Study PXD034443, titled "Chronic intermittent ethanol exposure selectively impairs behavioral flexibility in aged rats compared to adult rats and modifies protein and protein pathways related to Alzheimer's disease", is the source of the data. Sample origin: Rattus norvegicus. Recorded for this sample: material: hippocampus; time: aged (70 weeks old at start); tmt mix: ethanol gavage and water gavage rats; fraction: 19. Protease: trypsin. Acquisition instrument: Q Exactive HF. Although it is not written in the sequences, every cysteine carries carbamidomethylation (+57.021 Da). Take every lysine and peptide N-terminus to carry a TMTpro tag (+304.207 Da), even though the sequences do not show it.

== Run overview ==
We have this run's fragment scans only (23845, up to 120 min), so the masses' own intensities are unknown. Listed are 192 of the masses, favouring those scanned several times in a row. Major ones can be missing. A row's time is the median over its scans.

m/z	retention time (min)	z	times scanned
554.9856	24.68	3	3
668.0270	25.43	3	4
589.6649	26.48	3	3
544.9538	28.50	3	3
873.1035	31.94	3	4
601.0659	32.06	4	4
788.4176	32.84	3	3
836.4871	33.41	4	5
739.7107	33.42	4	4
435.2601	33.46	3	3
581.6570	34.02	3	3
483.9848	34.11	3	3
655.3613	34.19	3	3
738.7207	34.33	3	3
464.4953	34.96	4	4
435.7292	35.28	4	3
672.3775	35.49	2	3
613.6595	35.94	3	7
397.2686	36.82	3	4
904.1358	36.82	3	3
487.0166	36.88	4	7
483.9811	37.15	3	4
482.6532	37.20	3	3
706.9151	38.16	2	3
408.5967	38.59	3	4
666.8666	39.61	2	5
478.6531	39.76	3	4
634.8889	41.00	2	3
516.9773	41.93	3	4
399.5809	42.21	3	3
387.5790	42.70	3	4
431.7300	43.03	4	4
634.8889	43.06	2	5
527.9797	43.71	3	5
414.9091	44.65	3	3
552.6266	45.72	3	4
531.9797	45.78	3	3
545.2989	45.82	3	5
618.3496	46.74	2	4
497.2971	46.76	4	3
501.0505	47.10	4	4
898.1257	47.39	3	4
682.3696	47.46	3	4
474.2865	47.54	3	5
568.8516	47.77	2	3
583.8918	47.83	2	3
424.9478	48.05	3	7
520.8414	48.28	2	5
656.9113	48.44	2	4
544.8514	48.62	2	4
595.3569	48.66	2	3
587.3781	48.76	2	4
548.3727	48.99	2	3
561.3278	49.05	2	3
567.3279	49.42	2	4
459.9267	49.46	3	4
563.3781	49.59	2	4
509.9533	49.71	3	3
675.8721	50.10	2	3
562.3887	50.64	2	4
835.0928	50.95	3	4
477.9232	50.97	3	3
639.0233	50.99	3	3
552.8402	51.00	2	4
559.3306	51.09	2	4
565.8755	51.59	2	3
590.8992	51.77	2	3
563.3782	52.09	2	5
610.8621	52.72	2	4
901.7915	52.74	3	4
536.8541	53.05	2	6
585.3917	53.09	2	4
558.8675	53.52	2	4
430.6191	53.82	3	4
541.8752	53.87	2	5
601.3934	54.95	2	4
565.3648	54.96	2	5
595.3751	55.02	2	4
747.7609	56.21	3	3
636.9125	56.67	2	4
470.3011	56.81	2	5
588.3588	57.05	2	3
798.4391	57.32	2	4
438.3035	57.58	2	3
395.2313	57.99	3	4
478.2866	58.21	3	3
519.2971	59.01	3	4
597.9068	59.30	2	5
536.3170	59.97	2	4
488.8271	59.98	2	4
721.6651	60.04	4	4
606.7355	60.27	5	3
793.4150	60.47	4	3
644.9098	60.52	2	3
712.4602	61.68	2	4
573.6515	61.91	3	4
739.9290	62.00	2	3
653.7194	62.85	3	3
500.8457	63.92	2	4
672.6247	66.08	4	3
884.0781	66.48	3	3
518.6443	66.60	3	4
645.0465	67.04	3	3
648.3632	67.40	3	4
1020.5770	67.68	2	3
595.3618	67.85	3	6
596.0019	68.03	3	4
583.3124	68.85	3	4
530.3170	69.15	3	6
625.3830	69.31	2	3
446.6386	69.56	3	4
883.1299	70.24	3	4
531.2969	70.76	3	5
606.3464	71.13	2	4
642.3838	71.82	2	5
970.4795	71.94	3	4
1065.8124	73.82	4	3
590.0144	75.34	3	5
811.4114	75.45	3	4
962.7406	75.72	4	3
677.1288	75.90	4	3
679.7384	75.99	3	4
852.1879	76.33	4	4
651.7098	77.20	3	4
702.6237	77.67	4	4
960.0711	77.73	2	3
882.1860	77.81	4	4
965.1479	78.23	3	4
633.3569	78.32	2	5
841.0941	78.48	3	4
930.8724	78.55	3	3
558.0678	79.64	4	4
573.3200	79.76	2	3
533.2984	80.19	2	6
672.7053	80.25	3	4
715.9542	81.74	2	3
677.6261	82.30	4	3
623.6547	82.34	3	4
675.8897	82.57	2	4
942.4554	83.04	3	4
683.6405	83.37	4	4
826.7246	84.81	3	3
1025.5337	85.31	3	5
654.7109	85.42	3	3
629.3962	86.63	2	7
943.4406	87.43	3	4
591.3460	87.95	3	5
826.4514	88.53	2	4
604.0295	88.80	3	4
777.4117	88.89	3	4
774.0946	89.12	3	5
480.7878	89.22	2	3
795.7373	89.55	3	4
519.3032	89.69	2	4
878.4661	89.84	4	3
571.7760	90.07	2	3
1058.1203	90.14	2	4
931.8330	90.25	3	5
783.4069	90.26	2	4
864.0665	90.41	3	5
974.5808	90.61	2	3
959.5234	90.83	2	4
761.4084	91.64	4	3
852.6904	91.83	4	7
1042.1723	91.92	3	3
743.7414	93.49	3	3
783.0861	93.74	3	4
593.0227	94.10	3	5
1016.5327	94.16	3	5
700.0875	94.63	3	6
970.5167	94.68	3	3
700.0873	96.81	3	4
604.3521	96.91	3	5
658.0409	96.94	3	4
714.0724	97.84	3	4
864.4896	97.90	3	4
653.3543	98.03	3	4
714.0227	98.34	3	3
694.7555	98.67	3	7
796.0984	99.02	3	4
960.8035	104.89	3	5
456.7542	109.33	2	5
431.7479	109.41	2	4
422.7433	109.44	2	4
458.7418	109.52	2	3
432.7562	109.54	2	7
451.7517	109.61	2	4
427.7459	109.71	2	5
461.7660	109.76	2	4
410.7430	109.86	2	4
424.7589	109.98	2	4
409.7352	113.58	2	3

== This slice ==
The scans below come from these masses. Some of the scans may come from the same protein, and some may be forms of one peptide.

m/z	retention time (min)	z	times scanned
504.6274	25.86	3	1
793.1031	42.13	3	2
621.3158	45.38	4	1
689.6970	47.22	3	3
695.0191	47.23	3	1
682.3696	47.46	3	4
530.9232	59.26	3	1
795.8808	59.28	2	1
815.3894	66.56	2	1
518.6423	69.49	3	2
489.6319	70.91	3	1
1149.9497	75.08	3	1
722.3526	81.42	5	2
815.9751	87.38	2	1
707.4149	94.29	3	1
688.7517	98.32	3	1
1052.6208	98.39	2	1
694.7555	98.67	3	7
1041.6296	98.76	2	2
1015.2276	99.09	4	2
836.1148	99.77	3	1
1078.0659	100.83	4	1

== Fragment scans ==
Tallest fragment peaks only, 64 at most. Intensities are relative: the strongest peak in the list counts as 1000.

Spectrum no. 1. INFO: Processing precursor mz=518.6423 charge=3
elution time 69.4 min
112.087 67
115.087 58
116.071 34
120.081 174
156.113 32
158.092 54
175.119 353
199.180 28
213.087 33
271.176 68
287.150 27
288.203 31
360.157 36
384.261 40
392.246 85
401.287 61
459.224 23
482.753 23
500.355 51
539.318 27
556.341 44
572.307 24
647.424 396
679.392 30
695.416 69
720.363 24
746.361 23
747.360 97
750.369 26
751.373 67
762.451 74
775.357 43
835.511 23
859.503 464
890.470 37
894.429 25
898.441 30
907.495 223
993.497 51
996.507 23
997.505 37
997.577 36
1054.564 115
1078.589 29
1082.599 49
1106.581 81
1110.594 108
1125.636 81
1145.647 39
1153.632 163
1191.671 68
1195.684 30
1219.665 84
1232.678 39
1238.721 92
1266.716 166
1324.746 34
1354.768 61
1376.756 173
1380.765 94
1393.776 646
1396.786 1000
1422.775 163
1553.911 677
Peak assignments:
175.119,y1
288.203,y2
401.287,y3
500.355,y4
647.424,y5
762.451,y6
859.503,y7
392.246,b1
539.318,b2
695.416,b3
907.495,b5
1054.564,b6
1153.632,b7
1266.716,b8
158.092,y1-NH3
271.176,y2-NH3
384.261,y3-NH3
1145.647,y9-NH3
890.470,b5-NH3
1125.636,a7
1238.721,a8
1553.911,precursor
360.157,internal PDF
459.224,internal PDFV
572.307,internal PDFVL
112.087,imm(R-NH3)
120.081,imm(F)
Hits:
#1 SFRPDFVLIR	0.99
Source protein: Synapsin-2 (Syn2, Q63537)

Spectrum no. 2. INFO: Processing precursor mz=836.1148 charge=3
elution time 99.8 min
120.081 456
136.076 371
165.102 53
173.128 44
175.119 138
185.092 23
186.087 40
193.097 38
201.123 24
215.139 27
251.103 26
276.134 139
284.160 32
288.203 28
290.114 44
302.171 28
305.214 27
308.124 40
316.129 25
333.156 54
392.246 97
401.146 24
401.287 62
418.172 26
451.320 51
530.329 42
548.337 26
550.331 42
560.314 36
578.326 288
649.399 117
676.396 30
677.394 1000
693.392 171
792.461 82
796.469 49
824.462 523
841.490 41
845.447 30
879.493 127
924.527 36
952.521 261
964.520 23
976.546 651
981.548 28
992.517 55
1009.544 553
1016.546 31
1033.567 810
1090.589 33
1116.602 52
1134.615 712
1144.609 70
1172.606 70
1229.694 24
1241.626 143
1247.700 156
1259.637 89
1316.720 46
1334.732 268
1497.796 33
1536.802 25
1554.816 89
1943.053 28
Peak assignments:
175.119,y1
288.203,y2
401.287,y3
530.329,y4
693.392,y5
792.461,y6
879.493,y7
976.546,y8
1033.567,y9
1134.615,y10
1247.700,y11
1334.732,y12
1497.796,y13
1554.816,y14
392.246,b1
578.326,b2
677.394,b3
824.462,b4
952.521,b5
1009.544,b6
1172.606,b7
1259.637,b8
1016.546,y9-NH3
1116.602,y10-H2O
1229.694,y11-H2O
1316.720,y12-H2O
1536.802,y14-H2O
560.314,b2-H2O
992.517,b6-NH3
1241.626,b8-H2O
550.331,a2
649.399,a3
796.469,a4
924.527,a5
981.548,a6
1144.609,a7
173.128,internal SL-CO
185.092,internal PS
186.087,internal QG
201.123,internal SL
215.139,internal LT
251.103,internal YS
276.134,internal FQ
284.160,internal PSV
290.114,internal GYS-H2O
302.171,internal SLT
308.124,internal GYS
333.156,internal FQG
120.081,imm(F)
136.076,imm(Y)
305.214,tag ion
Hits:
#1 SWVFQGYSLTGPSVYELIR	0.99
Source protein: Glutamine amidotransferase-like class 1 domain-containing protein 1 (Gatd1, M0R4Z8)

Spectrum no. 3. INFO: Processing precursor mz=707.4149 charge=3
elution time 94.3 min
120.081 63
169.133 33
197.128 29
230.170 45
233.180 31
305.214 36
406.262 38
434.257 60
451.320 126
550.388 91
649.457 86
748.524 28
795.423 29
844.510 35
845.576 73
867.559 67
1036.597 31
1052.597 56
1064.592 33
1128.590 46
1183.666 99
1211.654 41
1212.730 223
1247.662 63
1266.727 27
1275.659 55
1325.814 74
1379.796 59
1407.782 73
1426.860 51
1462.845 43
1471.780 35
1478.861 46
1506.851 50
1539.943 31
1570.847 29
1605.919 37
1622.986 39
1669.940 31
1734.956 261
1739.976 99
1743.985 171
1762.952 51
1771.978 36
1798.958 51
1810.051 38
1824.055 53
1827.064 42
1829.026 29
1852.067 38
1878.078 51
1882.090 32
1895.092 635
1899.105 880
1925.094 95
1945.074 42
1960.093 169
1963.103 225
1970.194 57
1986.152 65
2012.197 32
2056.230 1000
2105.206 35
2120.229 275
Peak assignments: none made
Hits: unknown

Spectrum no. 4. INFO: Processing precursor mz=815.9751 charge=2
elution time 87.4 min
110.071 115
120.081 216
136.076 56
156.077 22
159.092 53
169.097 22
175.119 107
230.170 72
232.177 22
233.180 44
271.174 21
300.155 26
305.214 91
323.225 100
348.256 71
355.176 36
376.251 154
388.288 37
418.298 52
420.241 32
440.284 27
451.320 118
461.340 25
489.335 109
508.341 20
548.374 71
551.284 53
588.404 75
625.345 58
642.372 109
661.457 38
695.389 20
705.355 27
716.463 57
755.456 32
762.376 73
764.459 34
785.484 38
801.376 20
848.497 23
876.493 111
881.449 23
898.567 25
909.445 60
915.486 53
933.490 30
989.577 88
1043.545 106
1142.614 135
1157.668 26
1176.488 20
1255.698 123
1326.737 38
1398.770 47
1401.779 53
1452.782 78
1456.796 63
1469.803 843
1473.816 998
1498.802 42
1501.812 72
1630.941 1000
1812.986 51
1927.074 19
Peak assignments:
175.119,y1
642.372,y5
755.456,y6
915.486,y7
1043.545,y8
1142.614,y9
1255.698,y10
376.251,b1
489.335,b2
588.404,b3
716.463,b4
876.493,b5
989.577,b6
1157.668,b8
271.174,y2-NH3
625.345,y5-NH3
348.256,a1
461.340,a2
848.497,a5
1630.941,precursor
355.176,internal PAW
159.092,imm(W)
305.214,tag ion
Hits:
#1 AIVQCIPAWLR	0.99
Source protein: Solute carrier family 53 member 1 (Xpr1, A0A8I6GL93)

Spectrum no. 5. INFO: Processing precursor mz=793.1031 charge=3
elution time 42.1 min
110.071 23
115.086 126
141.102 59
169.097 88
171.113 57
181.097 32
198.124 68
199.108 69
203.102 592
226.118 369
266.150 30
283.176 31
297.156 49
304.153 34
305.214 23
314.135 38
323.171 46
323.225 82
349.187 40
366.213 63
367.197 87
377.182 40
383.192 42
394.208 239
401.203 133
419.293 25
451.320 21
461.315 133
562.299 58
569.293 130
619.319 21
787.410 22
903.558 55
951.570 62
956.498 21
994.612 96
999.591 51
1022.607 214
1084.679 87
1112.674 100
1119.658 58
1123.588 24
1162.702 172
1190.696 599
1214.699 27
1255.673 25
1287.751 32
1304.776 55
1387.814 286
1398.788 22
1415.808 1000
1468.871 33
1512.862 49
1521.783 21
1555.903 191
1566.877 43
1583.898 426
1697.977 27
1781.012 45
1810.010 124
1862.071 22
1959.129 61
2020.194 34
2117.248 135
Peak assignments:
203.102,y2
304.153,y3
401.203,y4
569.293,y6
461.315,b1
951.570,b6
1022.607,b7
1119.658,b8
1190.696,b9
1287.751,b10
1415.808,b11
1512.862,b12
1583.898,b13
383.192,y4-H2O
1398.788,b11-NH3
1566.877,b13-NH3
994.612,a7
1162.702,a9
1387.814,a11
1555.903,a13
141.102,internal PA-CO
169.097,internal PA
171.113,internal PT-CO
181.097,internal PT-H2O
198.124,internal PQ-CO
199.108,internal PT
226.118,internal PQ
266.150,internal PPA
297.156,internal PAQ
323.171,internal PQP
367.197,internal PAPT
394.208,internal PPAQ
562.299,internal PPPAQA
619.319,internal PQPAPQ
305.214,tag ion
Hits:
#1 RPPPAQAPAPQPAPQPAPTPS	0.99
Source protein: Synapsin-2 (Syn2, Q63537)

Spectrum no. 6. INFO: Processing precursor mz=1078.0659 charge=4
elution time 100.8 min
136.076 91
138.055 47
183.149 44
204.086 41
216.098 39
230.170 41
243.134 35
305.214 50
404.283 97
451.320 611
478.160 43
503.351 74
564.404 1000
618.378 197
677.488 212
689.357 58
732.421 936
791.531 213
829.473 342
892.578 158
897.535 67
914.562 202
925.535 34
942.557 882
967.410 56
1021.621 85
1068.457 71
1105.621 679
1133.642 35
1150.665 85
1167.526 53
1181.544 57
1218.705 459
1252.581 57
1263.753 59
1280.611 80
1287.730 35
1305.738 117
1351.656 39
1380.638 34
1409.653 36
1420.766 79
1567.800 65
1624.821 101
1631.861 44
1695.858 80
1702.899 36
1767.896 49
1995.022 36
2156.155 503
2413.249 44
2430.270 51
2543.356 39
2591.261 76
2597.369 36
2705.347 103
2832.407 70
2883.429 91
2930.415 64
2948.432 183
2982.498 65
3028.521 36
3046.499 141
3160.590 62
Peak assignments:
451.320,y1
564.404,y2
677.488,y3
791.531,y4
892.578,y5
1021.621,y6
1150.665,y7
1263.753,y8
2430.270,y19
2543.356,y20
404.283,b1
503.351,b2
618.378,b3
732.421,b4
829.473,b5
942.557,b6
1105.621,b7
1218.705,b8
1305.738,b9
1420.766,b10
1567.800,b11
1624.821,b12
1695.858,b13
2591.261,b22
2832.407,b24
3046.499,b26
1133.642,y7-NH3
2413.249,y19-NH3
2597.369,y21-NH3
925.535,b6-NH3
1287.730,b9-H2O
1631.861,b13-CH4SO
1702.899,b14-CH4SO
2883.429,b25-CH4SO
2930.415,b25-NH3
2982.498,b26-CH4SO
914.562,a6
216.098,internal TN
243.134,internal EL
136.076,imm(Y)
305.214,tag ion
Hits:
#1 VVDNPIYLSDM[Oxidation]GAALTGAESHELQDVLEETNILK	0.99
Source protein: Lon protease homolog, mitochondrial (Lonp1, Q924S5)

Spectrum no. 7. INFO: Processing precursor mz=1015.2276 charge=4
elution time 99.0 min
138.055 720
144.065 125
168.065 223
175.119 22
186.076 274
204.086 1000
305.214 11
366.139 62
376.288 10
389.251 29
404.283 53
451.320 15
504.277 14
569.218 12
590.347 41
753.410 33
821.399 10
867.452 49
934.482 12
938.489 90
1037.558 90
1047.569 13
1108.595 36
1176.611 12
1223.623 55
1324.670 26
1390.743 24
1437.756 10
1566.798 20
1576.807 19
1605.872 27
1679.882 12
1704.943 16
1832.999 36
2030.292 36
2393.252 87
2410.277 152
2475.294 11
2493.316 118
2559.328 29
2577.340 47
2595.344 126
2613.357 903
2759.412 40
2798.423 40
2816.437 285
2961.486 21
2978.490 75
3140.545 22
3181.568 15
Peak assignments:
175.119,y1
389.251,y3
504.277,y4
404.283,b1
590.347,b3
753.410,b4
867.452,b5
938.489,b6
1037.558,b7
1108.595,b8
1223.623,b9
1324.670,b10
1437.756,b11
1566.798,b12
1679.882,b13
376.288,a1
138.055,HexNAc fragment oxonium
144.065,HexNAc fragment oxonium
168.065,HexNAc-2H2O oxonium
186.076,HexNAc-H2O oxonium
204.086,HexNAc oxonium
366.139,HexHexNAc oxonium
2410.277,Y0
2613.357,Y1
2759.412,Y1+Fuc
2816.437,Y2
2978.490,Y3
3140.545,Y4
305.214,tag ion
Hits:
#1 VGEYNAVADTLEIIN[Glycan:HexNAc5Hex3Fuc1]DTIR	0.90
Source protein: Gamma-aminobutyric acid type B receptor subunit 2 (Gabbr2, O88871)

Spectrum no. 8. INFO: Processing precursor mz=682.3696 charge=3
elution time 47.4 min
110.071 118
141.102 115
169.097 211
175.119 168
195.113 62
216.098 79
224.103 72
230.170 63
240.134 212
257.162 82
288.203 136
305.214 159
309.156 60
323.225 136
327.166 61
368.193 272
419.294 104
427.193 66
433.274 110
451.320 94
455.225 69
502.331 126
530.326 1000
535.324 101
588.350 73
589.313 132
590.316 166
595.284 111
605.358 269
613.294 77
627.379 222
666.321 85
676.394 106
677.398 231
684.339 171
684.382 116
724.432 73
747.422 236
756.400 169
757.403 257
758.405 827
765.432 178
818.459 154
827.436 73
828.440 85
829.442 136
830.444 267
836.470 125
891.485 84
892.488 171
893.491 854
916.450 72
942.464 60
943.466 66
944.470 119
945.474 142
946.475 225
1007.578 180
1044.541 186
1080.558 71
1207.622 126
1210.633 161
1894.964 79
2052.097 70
Peak assignments:
175.119,y1
756.400,y8
827.436,y9
942.464,y10
433.274,b1
605.358,b3
676.394,b4
891.485,b7
305.214,tag ion
943.466,y10 isotope
Hits:
#1 QTAASAGLVDAPAPSAASR	0.90
Source protein: Synapsin-2 (Syn2, Q63537)

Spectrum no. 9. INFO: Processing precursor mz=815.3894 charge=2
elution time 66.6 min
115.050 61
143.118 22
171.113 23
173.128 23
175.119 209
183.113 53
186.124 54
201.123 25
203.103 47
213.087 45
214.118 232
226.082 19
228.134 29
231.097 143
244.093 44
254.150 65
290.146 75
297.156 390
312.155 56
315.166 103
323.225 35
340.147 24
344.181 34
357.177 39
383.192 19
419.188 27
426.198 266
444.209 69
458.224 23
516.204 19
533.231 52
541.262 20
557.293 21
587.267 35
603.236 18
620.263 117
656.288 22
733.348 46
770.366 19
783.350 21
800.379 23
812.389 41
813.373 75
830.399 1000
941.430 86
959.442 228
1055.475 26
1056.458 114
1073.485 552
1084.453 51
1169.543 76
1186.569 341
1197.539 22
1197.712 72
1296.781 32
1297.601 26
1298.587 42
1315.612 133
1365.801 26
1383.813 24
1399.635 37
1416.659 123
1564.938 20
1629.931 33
Peak assignments: none made
Hits: no peptide assigned

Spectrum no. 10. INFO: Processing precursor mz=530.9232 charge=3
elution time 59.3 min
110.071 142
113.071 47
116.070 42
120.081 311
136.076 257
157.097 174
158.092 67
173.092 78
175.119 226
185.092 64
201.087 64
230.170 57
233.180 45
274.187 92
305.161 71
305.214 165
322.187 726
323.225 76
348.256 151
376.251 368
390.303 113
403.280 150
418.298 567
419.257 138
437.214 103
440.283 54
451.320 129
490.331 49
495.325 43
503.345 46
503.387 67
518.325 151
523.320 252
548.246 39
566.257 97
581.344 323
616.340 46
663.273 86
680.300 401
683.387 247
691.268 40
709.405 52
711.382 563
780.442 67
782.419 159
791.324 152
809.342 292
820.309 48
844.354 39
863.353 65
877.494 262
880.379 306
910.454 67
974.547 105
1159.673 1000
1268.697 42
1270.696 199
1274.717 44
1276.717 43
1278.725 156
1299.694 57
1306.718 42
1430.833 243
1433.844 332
Peak assignments:
175.119,y1
322.187,y2
437.214,y3
566.257,y4
680.300,y5
809.342,y6
880.379,y7
376.251,b1
523.320,b2
711.382,b4
782.419,b5
158.092,y1-NH3
305.161,y2-NH3
548.246,y4-H2O
663.273,y5-NH3
791.324,y6-H2O
863.353,y7-NH3
348.256,a1
495.325,a2
683.387,a4
173.092,internal AE-CO
201.087,internal AE
120.081,imm(F)
305.214,tag ion
Hits:
#1 AFGMAENEDFR	0.99
Source protein: Synapsin-2 (Syn2, Q63537)

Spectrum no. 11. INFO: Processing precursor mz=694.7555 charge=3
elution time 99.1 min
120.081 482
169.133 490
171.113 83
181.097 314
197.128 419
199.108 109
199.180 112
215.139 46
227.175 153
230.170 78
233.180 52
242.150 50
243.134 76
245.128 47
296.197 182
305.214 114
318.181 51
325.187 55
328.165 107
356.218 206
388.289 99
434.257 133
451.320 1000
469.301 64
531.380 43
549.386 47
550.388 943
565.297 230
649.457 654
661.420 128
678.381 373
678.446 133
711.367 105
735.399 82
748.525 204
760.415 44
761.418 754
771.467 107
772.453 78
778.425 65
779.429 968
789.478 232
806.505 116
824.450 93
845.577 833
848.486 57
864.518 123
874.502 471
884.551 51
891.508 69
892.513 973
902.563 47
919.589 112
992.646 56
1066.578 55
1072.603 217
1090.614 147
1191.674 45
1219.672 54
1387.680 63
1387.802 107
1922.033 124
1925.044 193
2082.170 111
Peak assignments:
451.320,y1
550.388,y2
649.457,y3
748.525,y4
845.577,y5
992.646,y6
434.257,b1
565.297,b2
678.381,b3
779.429,b4
892.513,b5
1090.614,b7
761.418,b4-H2O
874.502,b5-H2O
1072.603,b7-H2O
1219.672,b8-H2O
864.518,a5
169.133,internal PV-CO
171.113,internal PT-CO
181.097,internal PT-H2O
197.128,internal PV
199.108,internal PT
215.139,internal LT
245.128,internal FP
296.197,internal PVV
120.081,imm(F)
305.214,tag ion
Hits:
#1 EMLTLPTFPVVVK	0.99
Source protein: Synapsin-2 (Syn2, Q63537)

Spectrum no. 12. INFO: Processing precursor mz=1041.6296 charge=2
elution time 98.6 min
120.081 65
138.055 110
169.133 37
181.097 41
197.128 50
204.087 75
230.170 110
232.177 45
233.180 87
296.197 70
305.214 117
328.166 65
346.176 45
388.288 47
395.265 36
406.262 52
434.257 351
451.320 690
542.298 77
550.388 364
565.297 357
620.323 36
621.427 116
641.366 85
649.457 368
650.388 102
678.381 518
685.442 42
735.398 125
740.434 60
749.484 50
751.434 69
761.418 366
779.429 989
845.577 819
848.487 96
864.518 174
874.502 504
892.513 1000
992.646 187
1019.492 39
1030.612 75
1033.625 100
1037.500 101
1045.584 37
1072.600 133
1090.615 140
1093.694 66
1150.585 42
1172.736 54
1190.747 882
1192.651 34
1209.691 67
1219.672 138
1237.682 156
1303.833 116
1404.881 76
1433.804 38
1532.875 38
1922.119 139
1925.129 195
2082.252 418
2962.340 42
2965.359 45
The same neutral mass as scan 11, at another charge and at about the same time. The peaks in common include scan 11's b4, b5, b7, y1, y2, y3, y5 and y6.
Peak assignments:
451.320,y1
550.388,y2
649.457,y3
845.577,y5
992.646,y6
1093.694,y7
1190.747,y8
1303.833,y9
1404.881,y10
434.257,b1
565.297,b2
678.381,b3
779.429,b4
892.513,b5
1090.615,b7
1237.682,b8
1433.804,b10
1532.875,b11
1172.736,y8-H2O
761.418,b4-H2O
874.502,b5-H2O
1072.600,b7-H2O
1219.672,b8-H2O
406.262,a1
650.388,a3
751.434,a4
864.518,a5
1209.691,a8
2082.252,precursor
169.133,internal PV-CO
197.128,internal PV
296.197,internal PVV
328.166,internal PTF-H2O
346.176,internal PTF
395.265,internal PVVV
542.298,internal PTFPV
641.366,internal PTFPVV
120.081,imm(F)
305.214,tag ion
Hits:
#1 EMLTLPTFPVVVK	0.99
Source protein: Synapsin-2 (Syn2, Q63537)

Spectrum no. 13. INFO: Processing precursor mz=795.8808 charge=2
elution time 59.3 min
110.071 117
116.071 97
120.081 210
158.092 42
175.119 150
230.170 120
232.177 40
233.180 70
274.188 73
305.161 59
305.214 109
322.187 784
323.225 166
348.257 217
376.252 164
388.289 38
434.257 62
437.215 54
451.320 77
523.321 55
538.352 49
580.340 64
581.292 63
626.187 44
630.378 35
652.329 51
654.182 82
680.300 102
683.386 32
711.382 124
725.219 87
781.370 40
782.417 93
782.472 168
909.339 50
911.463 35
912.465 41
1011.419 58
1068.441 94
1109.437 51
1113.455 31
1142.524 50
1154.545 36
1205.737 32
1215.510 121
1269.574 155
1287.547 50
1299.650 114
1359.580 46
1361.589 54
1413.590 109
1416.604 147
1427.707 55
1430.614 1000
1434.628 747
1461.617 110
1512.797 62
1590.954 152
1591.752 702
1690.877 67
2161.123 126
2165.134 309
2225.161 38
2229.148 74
Same neutral mass as scan 10, at another charge and at about the same time. Shared peaks include that scan's b1, b2, b4, b5, y1, y2, y3 and y5.
Peak assignments:
175.119,y1
322.187,y2
437.215,y3
680.300,y5
1011.419,y8
1068.441,y9
1215.510,y10
376.252,b1
523.321,b2
580.340,b3
711.382,b4
782.417,b5
911.463,b6
1154.545,b8
1269.574,b9
158.092,y1-NH3
305.161,y2-NH3
348.257,a1
683.386,a4
120.081,imm(F)
305.214,tag ion
Hits:
#1 AFGMAENEDFR	0.99
Source protein: Synapsin-2 (Syn2, Q63537)

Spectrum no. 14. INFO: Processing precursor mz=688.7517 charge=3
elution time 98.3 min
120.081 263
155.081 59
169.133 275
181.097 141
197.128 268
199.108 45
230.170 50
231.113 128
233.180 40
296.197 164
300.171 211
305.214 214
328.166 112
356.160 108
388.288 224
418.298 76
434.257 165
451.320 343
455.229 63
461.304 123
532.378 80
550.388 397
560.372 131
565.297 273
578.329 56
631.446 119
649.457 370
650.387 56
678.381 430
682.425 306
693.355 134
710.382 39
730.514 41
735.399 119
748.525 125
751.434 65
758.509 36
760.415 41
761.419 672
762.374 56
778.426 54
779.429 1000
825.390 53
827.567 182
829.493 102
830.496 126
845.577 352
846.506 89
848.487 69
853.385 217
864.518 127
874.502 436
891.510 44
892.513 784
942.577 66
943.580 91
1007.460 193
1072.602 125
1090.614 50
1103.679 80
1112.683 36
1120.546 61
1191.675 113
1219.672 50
Against scan 12, the neutral mass is about 18.01 Da lighter. The peaks in common include that scan's b2, b3, b4, b5, y1, y2, y3 and y5. Shifted by that mass: scan 12's b7 to 1072.602, b8 to 1219.672.
Peak assignments:
451.320,y1
550.388,y2
649.457,y3
748.525,y4
845.577,y5
434.257,b1
565.297,b2
678.381,b3
779.429,b4
892.513,b5
1072.602,b7
1219.672,b8
532.378,y2-H2O
631.446,y3-H2O
730.514,y4-H2O
761.419,b4-H2O
874.502,b5-H2O
650.387,a3
751.434,a4
864.518,a5
1191.675,a8
169.133,internal PV-CO
181.097,internal PT[Dehydrated]
197.128,internal PV
231.113,internal T[Dehydrated]F
296.197,internal PVV
328.166,internal PT[Dehydrated]F
120.081,imm(F)
305.214,tag ion
Hits:
#1 EMLTLPT[Dehydrated]FPVVVK	0.75
Source protein: Synapsin-2 (Syn2, Q63537), if the peptide is right

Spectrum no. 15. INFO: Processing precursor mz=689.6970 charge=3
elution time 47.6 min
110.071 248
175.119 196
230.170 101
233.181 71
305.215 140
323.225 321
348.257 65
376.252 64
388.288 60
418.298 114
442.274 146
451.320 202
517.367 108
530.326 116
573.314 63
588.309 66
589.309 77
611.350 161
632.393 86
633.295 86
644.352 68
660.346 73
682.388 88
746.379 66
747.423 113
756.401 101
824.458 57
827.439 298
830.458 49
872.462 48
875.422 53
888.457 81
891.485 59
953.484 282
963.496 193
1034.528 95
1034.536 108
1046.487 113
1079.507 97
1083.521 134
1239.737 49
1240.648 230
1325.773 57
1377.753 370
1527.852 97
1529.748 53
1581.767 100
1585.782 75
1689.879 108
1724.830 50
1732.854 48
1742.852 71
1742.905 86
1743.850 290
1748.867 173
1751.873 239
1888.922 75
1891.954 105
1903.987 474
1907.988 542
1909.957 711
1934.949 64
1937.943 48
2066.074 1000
Peak assignments:
175.119,y1
588.309,y6
756.401,y8
827.439,y9
891.485,b7
1240.648,b10
1046.487,y11-NH3
305.215,tag ion
Hits:
#1 QTAASAGLVDAPAPSAASR plus a sodium ion in place of a proton (+21.982 Da), site not determined	0.40
Source protein: Synapsin-2 (Syn2, Q63537), if the peptide is right

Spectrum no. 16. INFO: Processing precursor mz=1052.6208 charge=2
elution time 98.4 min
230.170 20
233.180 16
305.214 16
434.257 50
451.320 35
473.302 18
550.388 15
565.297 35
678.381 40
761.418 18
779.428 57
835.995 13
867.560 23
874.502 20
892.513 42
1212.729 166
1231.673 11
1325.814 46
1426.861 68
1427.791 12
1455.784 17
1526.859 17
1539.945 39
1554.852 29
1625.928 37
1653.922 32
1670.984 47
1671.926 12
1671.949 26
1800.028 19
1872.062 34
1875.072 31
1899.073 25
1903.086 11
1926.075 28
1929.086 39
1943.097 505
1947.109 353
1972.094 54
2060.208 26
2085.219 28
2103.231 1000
Peak assignments: none made
Hits: none found

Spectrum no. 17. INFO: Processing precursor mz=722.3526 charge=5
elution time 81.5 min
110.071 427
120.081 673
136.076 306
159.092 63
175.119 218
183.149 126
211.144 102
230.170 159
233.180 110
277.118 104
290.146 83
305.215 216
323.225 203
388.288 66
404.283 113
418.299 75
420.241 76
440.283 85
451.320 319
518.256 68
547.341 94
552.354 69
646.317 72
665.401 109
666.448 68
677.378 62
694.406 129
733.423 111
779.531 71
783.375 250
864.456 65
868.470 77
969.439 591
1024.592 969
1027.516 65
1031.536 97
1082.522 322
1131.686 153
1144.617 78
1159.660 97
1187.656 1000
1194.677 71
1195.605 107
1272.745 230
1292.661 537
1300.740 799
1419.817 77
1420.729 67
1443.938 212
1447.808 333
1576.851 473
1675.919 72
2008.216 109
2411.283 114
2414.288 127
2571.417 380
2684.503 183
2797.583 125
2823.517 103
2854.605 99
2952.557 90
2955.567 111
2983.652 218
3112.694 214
Peak assignments:
175.119,y1
290.146,y2
518.256,y4
646.317,y5
783.375,y6
969.439,y8
1082.522,y9
1195.605,y10
1292.661,y11
420.241,b1
1024.592,b4
1187.656,b5
1300.740,b6
1447.808,b7
1576.851,b8
1675.919,b9
1159.660,a5
1272.745,a6
1419.817,a7
183.149,internal PL-CO
211.144,internal PL
277.118,internal FE
110.071,imm(H)
120.081,imm(F)
136.076,imm(Y)
305.215,tag ion
Hits:
#1 DGKDYIFEVM[Oxidation]DCSMPLIGEHQVEDR	0.55
#2 DGKDYIFEVMDCSM[Oxidation]PLIGEHQVEDR	0.40
Source protein: Synapsin-2 (Syn2, Q63537)

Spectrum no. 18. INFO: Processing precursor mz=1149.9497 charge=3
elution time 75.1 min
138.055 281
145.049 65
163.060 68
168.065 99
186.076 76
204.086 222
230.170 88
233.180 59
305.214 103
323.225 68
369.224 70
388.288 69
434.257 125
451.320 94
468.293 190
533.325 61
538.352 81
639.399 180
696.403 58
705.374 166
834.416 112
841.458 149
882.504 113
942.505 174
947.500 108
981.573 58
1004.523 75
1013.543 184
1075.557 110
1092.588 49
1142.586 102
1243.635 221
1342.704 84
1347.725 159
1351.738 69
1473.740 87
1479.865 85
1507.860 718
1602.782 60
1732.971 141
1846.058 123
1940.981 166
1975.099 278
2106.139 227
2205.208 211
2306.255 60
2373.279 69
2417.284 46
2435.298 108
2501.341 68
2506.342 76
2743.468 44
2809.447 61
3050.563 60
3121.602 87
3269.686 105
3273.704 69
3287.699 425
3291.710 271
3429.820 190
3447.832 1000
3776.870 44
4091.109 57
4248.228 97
Peak assignments:
451.320,y1
538.352,y2
639.399,y3
841.458,y5
942.505,y6
1013.543,y7
1142.586,y8
1243.635,y9
1342.704,y10
1473.740,y11
1602.782,y12
1940.981,y15
2373.279,y16
2501.341,y18
2743.468,y20
434.257,b1
533.325,b2
705.374,b4
834.416,b5
947.500,b6
1004.523,b7
1075.557,b8
1507.860,b9
1732.971,b11
1846.058,b12
1975.099,b13
2106.139,b14
2205.208,b15
2306.255,b16
2435.298,b17
2506.342,b18
2809.447,b21
2417.284,b17-H2O
1479.865,a9
3447.832,precursor
305.214,tag ion
Hits:
#1 EVGDELGAKPQLEMVTEATSDTSK	0.99
Source protein: Lon protease homolog, mitochondrial (Lonp1, Q924S5)

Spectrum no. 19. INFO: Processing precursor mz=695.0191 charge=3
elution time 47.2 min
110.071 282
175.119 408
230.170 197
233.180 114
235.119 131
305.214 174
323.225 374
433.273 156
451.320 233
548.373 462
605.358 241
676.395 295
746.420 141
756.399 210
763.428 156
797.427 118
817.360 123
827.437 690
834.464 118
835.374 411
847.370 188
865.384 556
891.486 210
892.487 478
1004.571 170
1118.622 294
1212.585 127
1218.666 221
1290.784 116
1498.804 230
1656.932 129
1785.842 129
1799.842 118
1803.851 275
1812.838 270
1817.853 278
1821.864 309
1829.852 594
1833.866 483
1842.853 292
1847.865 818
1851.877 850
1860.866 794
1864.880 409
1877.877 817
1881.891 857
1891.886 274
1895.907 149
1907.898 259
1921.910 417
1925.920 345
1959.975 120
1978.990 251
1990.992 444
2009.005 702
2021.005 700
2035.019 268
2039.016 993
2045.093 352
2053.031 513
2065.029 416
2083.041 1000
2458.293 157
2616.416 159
Relative to scan 8, this peptide measures about 37.95 Da heavier. Shared peaks include that scan's b1, b3, b4, b7, y1, y8 and y9.
Peak assignments:
175.119,y1
756.399,y8
827.437,y9
433.273,b1
605.358,b3
676.395,b4
763.428,b5
834.464,b6
891.486,b7
1004.571,b8
2083.041,precursor
305.214,tag ion
Hits:
#1 QTAASAGLVDAPAPSAASR with a calcium ion in place of two protons (+37.947 Da) (unlocalised)	0.75
Source protein: Synapsin-2 (Syn2, Q63537), if the peptide is right

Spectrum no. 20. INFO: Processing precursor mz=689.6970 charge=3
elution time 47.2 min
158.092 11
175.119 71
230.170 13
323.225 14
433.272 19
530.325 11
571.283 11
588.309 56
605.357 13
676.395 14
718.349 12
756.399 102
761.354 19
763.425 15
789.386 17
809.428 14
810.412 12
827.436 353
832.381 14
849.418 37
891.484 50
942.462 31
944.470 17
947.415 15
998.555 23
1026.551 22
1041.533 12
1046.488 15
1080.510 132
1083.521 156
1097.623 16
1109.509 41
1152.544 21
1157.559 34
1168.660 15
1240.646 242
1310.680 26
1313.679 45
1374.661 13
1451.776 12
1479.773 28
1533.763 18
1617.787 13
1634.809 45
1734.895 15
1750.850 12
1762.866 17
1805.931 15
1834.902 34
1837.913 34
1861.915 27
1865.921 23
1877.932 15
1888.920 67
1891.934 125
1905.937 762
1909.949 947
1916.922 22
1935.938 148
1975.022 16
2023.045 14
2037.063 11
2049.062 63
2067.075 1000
Peak assignments: none made
Hits: no reliable match

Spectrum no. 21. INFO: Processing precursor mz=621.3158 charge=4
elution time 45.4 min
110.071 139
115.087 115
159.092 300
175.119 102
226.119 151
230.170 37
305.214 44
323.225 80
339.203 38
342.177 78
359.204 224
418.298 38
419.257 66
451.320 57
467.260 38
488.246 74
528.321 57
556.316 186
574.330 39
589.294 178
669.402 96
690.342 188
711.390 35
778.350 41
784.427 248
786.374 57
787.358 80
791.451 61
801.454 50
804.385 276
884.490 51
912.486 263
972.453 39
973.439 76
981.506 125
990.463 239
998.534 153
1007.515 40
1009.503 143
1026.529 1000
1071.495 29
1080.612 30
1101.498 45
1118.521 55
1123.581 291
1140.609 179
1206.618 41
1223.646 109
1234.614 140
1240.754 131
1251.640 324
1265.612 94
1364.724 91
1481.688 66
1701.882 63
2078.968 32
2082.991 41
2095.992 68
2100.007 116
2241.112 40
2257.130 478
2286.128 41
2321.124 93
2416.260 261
Peak assignments:
175.119,y1
359.204,y3
488.246,y4
589.294,y5
690.342,y6
804.385,y7
990.463,y8
1118.521,y9
419.257,b1
556.316,b2
669.402,b3
784.427,b4
912.486,b5
1026.529,b6
1123.581,b7
1251.640,b8
1364.724,b9
342.177,y3-NH3
786.374,y7-H2O
787.358,y7-NH3
972.453,y8-H2O
973.439,y8-NH3
1101.498,y9-NH3
1009.503,b6-NH3
1234.614,b8-NH3
528.321,a2
884.490,a5
998.534,a6
1223.646,a8
226.119,internal PQ
339.203,internal PQL
467.260,internal PQLQ
110.071,imm(H)
159.092,imm(W)
305.214,tag ion
Hits:
#1 NHLDQNPQLQWNTTEPSR	0.99
Source protein: Gamma-aminobutyric acid type B receptor subunit 2 (Gabbr2, O88871)

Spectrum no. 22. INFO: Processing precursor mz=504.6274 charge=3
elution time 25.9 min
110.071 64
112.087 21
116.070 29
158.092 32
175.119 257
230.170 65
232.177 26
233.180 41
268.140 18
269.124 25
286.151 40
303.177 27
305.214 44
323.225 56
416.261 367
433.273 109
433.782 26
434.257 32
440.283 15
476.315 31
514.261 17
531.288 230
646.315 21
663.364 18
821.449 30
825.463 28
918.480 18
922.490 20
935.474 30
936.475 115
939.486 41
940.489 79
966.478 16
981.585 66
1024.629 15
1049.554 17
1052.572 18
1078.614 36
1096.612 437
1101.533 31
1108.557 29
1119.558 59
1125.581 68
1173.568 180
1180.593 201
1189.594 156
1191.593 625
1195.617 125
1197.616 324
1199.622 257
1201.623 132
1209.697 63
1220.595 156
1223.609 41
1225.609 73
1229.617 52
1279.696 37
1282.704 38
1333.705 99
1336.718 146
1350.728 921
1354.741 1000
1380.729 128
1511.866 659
Peak assignments:
175.119,y1
303.177,y2
416.261,y3
531.288,y4
646.315,y5
1078.614,y6
434.257,b1
433.782,b2++
981.585,b3
1096.612,b4
1209.697,b5
158.092,y1-NH3
286.151,y2-NH3
514.261,y4-NH3
1511.866,precursor
663.364,internal KDD
112.087,imm(R-NH3)
305.214,tag ion
Hits:
#1 EKDDIQR	0.99
Source protein: Lymphocyte cytosolic protein 1 (Lcp1, A0A8I6G984)

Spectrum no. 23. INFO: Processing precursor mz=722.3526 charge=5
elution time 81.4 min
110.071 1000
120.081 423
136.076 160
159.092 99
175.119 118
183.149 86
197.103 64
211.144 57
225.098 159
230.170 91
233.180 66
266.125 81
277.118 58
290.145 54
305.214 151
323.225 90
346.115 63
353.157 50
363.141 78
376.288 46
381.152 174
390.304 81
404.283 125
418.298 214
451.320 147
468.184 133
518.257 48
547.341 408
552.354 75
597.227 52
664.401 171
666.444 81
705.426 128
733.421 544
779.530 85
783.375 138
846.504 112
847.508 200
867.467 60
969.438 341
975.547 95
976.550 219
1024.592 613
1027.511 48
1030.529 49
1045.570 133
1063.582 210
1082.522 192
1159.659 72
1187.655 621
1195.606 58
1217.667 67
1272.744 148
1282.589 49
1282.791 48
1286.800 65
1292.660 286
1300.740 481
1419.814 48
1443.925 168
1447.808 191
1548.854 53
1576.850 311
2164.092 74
Peak assignments:
175.119,y1
290.145,y2
518.257,y4
783.375,y6
969.438,y8
1082.522,y9
1195.606,y10
1292.660,y11
1024.592,b4
1187.655,b5
1300.740,b6
1447.808,b7
1576.850,b8
1159.659,a5
1272.744,a6
1419.814,a7
1548.854,a8
183.149,internal PL-CO
211.144,internal PL
266.125,internal HQ
277.118,internal FE
110.071,imm(H)
120.081,imm(F)
136.076,imm(Y)
305.214,tag ion
Hits:
#1 DGKDYIFEVM[Oxidation]DCSMPLIGEHQVEDR	0.55
#2 DGKDYIFEVMDCSM[Oxidation]PLIGEHQVEDR	0.45
Source protein: Synapsin-2 (Syn2, Q63537)

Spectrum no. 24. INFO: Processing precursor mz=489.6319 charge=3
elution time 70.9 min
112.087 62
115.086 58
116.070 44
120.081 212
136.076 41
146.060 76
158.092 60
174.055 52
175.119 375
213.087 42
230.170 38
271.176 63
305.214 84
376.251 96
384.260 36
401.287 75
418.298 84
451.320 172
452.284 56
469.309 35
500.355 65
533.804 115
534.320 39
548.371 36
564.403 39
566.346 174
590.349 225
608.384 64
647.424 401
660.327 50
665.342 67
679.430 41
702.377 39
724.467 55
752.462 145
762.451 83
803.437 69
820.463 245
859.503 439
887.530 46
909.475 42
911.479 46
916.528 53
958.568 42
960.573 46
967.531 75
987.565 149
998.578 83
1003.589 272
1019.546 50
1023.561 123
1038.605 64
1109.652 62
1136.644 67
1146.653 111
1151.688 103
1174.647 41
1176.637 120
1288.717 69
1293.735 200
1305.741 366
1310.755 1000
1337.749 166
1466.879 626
Relative to scan 1, the neutral mass is about 87.03 Da lighter. Recurring here: that scan's y1, y3, y4, y5, y6 and y7. Shifted by that mass: that scan's b2 to 452.284 (b1 here), b3 to 608.384 (b2 here), b5 to 820.463 (b4 here), b6 to 967.531 (b5 here).
Peak assignments:
175.119,y1
401.287,y3
500.355,y4
647.424,y5
762.451,y6
859.503,y7
452.284,b1
608.384,b2
820.463,b4
967.531,b5
533.804,b6++
590.349,b7++
158.092,y1-NH3
271.176,y2-NH3
384.260,y3-NH3
998.578,y8-NH3
803.437,b4-NH3
1466.879,precursor
112.087,imm(R-NH3)
120.081,imm(F)
305.214,tag ion
Hits:
#1 FRPDFVLIR	0.99
Source protein: Synapsin-2 (Syn2, Q63537)

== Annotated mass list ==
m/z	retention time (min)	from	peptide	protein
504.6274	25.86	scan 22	EKDDIQR	Lcp1
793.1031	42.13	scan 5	RPPPAQAPAPQPAPQPAPTPS	Syn2
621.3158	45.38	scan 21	NHLDQNPQLQWNTTEPSR	Gabbr2
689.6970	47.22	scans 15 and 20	QTAASAGLVDAPAPSAASR + a sodium ion in place of a proton (+21.982 Da) (site open) (only a guess)	Syn2, if the peptide is right
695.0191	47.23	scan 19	QTAASAGLVDAPAPSAASR plus a calcium ion in place of two protons (+37.947 Da), site not determined (uncertain)	Syn2, if the peptide is right
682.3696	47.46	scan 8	QTAASAGLVDAPAPSAASR	Syn2
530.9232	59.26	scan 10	AFGMAENEDFR	Syn2
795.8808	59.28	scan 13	AFGMAENEDFR	Syn2
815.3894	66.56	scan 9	no label	-
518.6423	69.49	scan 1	SFRPDFVLIR	Syn2
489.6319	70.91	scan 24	FRPDFVLIR	Syn2
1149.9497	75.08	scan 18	EVGDELGAKPQLEMVTEATSDTSK	Lonp1
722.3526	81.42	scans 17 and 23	DGKDYIFEVM[Oxidation]DCSMPLIGEHQVEDR (site uncertain)	Syn2
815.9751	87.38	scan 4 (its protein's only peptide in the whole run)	AIVQCIPAWLR	Xpr1 (rests on one peptide)
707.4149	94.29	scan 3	no label	-
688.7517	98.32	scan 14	EMLTLPT[Dehydrated]FPVVVK (uncertain)	Syn2, if the peptide is right
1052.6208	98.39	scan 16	no label	-
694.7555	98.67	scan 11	EMLTLPTFPVVVK	Syn2
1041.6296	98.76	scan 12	EMLTLPTFPVVVK	Syn2
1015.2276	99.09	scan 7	VGEYNAVADTLEIIN[Glycan:HexNAc5Hex3Fuc1]DTIR	Gabbr2
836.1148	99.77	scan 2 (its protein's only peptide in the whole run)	SWVFQGYSLTGPSVYELIR	Gatd1 (rests on one peptide)
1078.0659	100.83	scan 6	VVDNPIYLSDM[Oxidation]GAALTGAESHELQDVLEETNILK	Lonp1

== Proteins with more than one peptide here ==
- Scans 1, 5, 8, 10, 11, 12, 13, 17, 23 and 24: 7 peptides of Synapsin-2 (Syn2, Q63537). These scans cover residues 59-79, 94-112, 178-187, 190-200, 258-270 and 380-404 of its 586 residues. Scans 14, 15 and 19 may belong here too.
- Scans 6 and 18: 2 peptides of Lon protease homolog, mitochondrial (Lonp1, Q924S5). These scans cover residues 235-258 and 314-347 of its 950 residues.
- Scans 7 and 21: 2 peptides of Gamma-aminobutyric acid type B receptor subunit 2 (Gabbr2, O88871). These scans cover residues 438-456 and 855-872 of its 940 residues.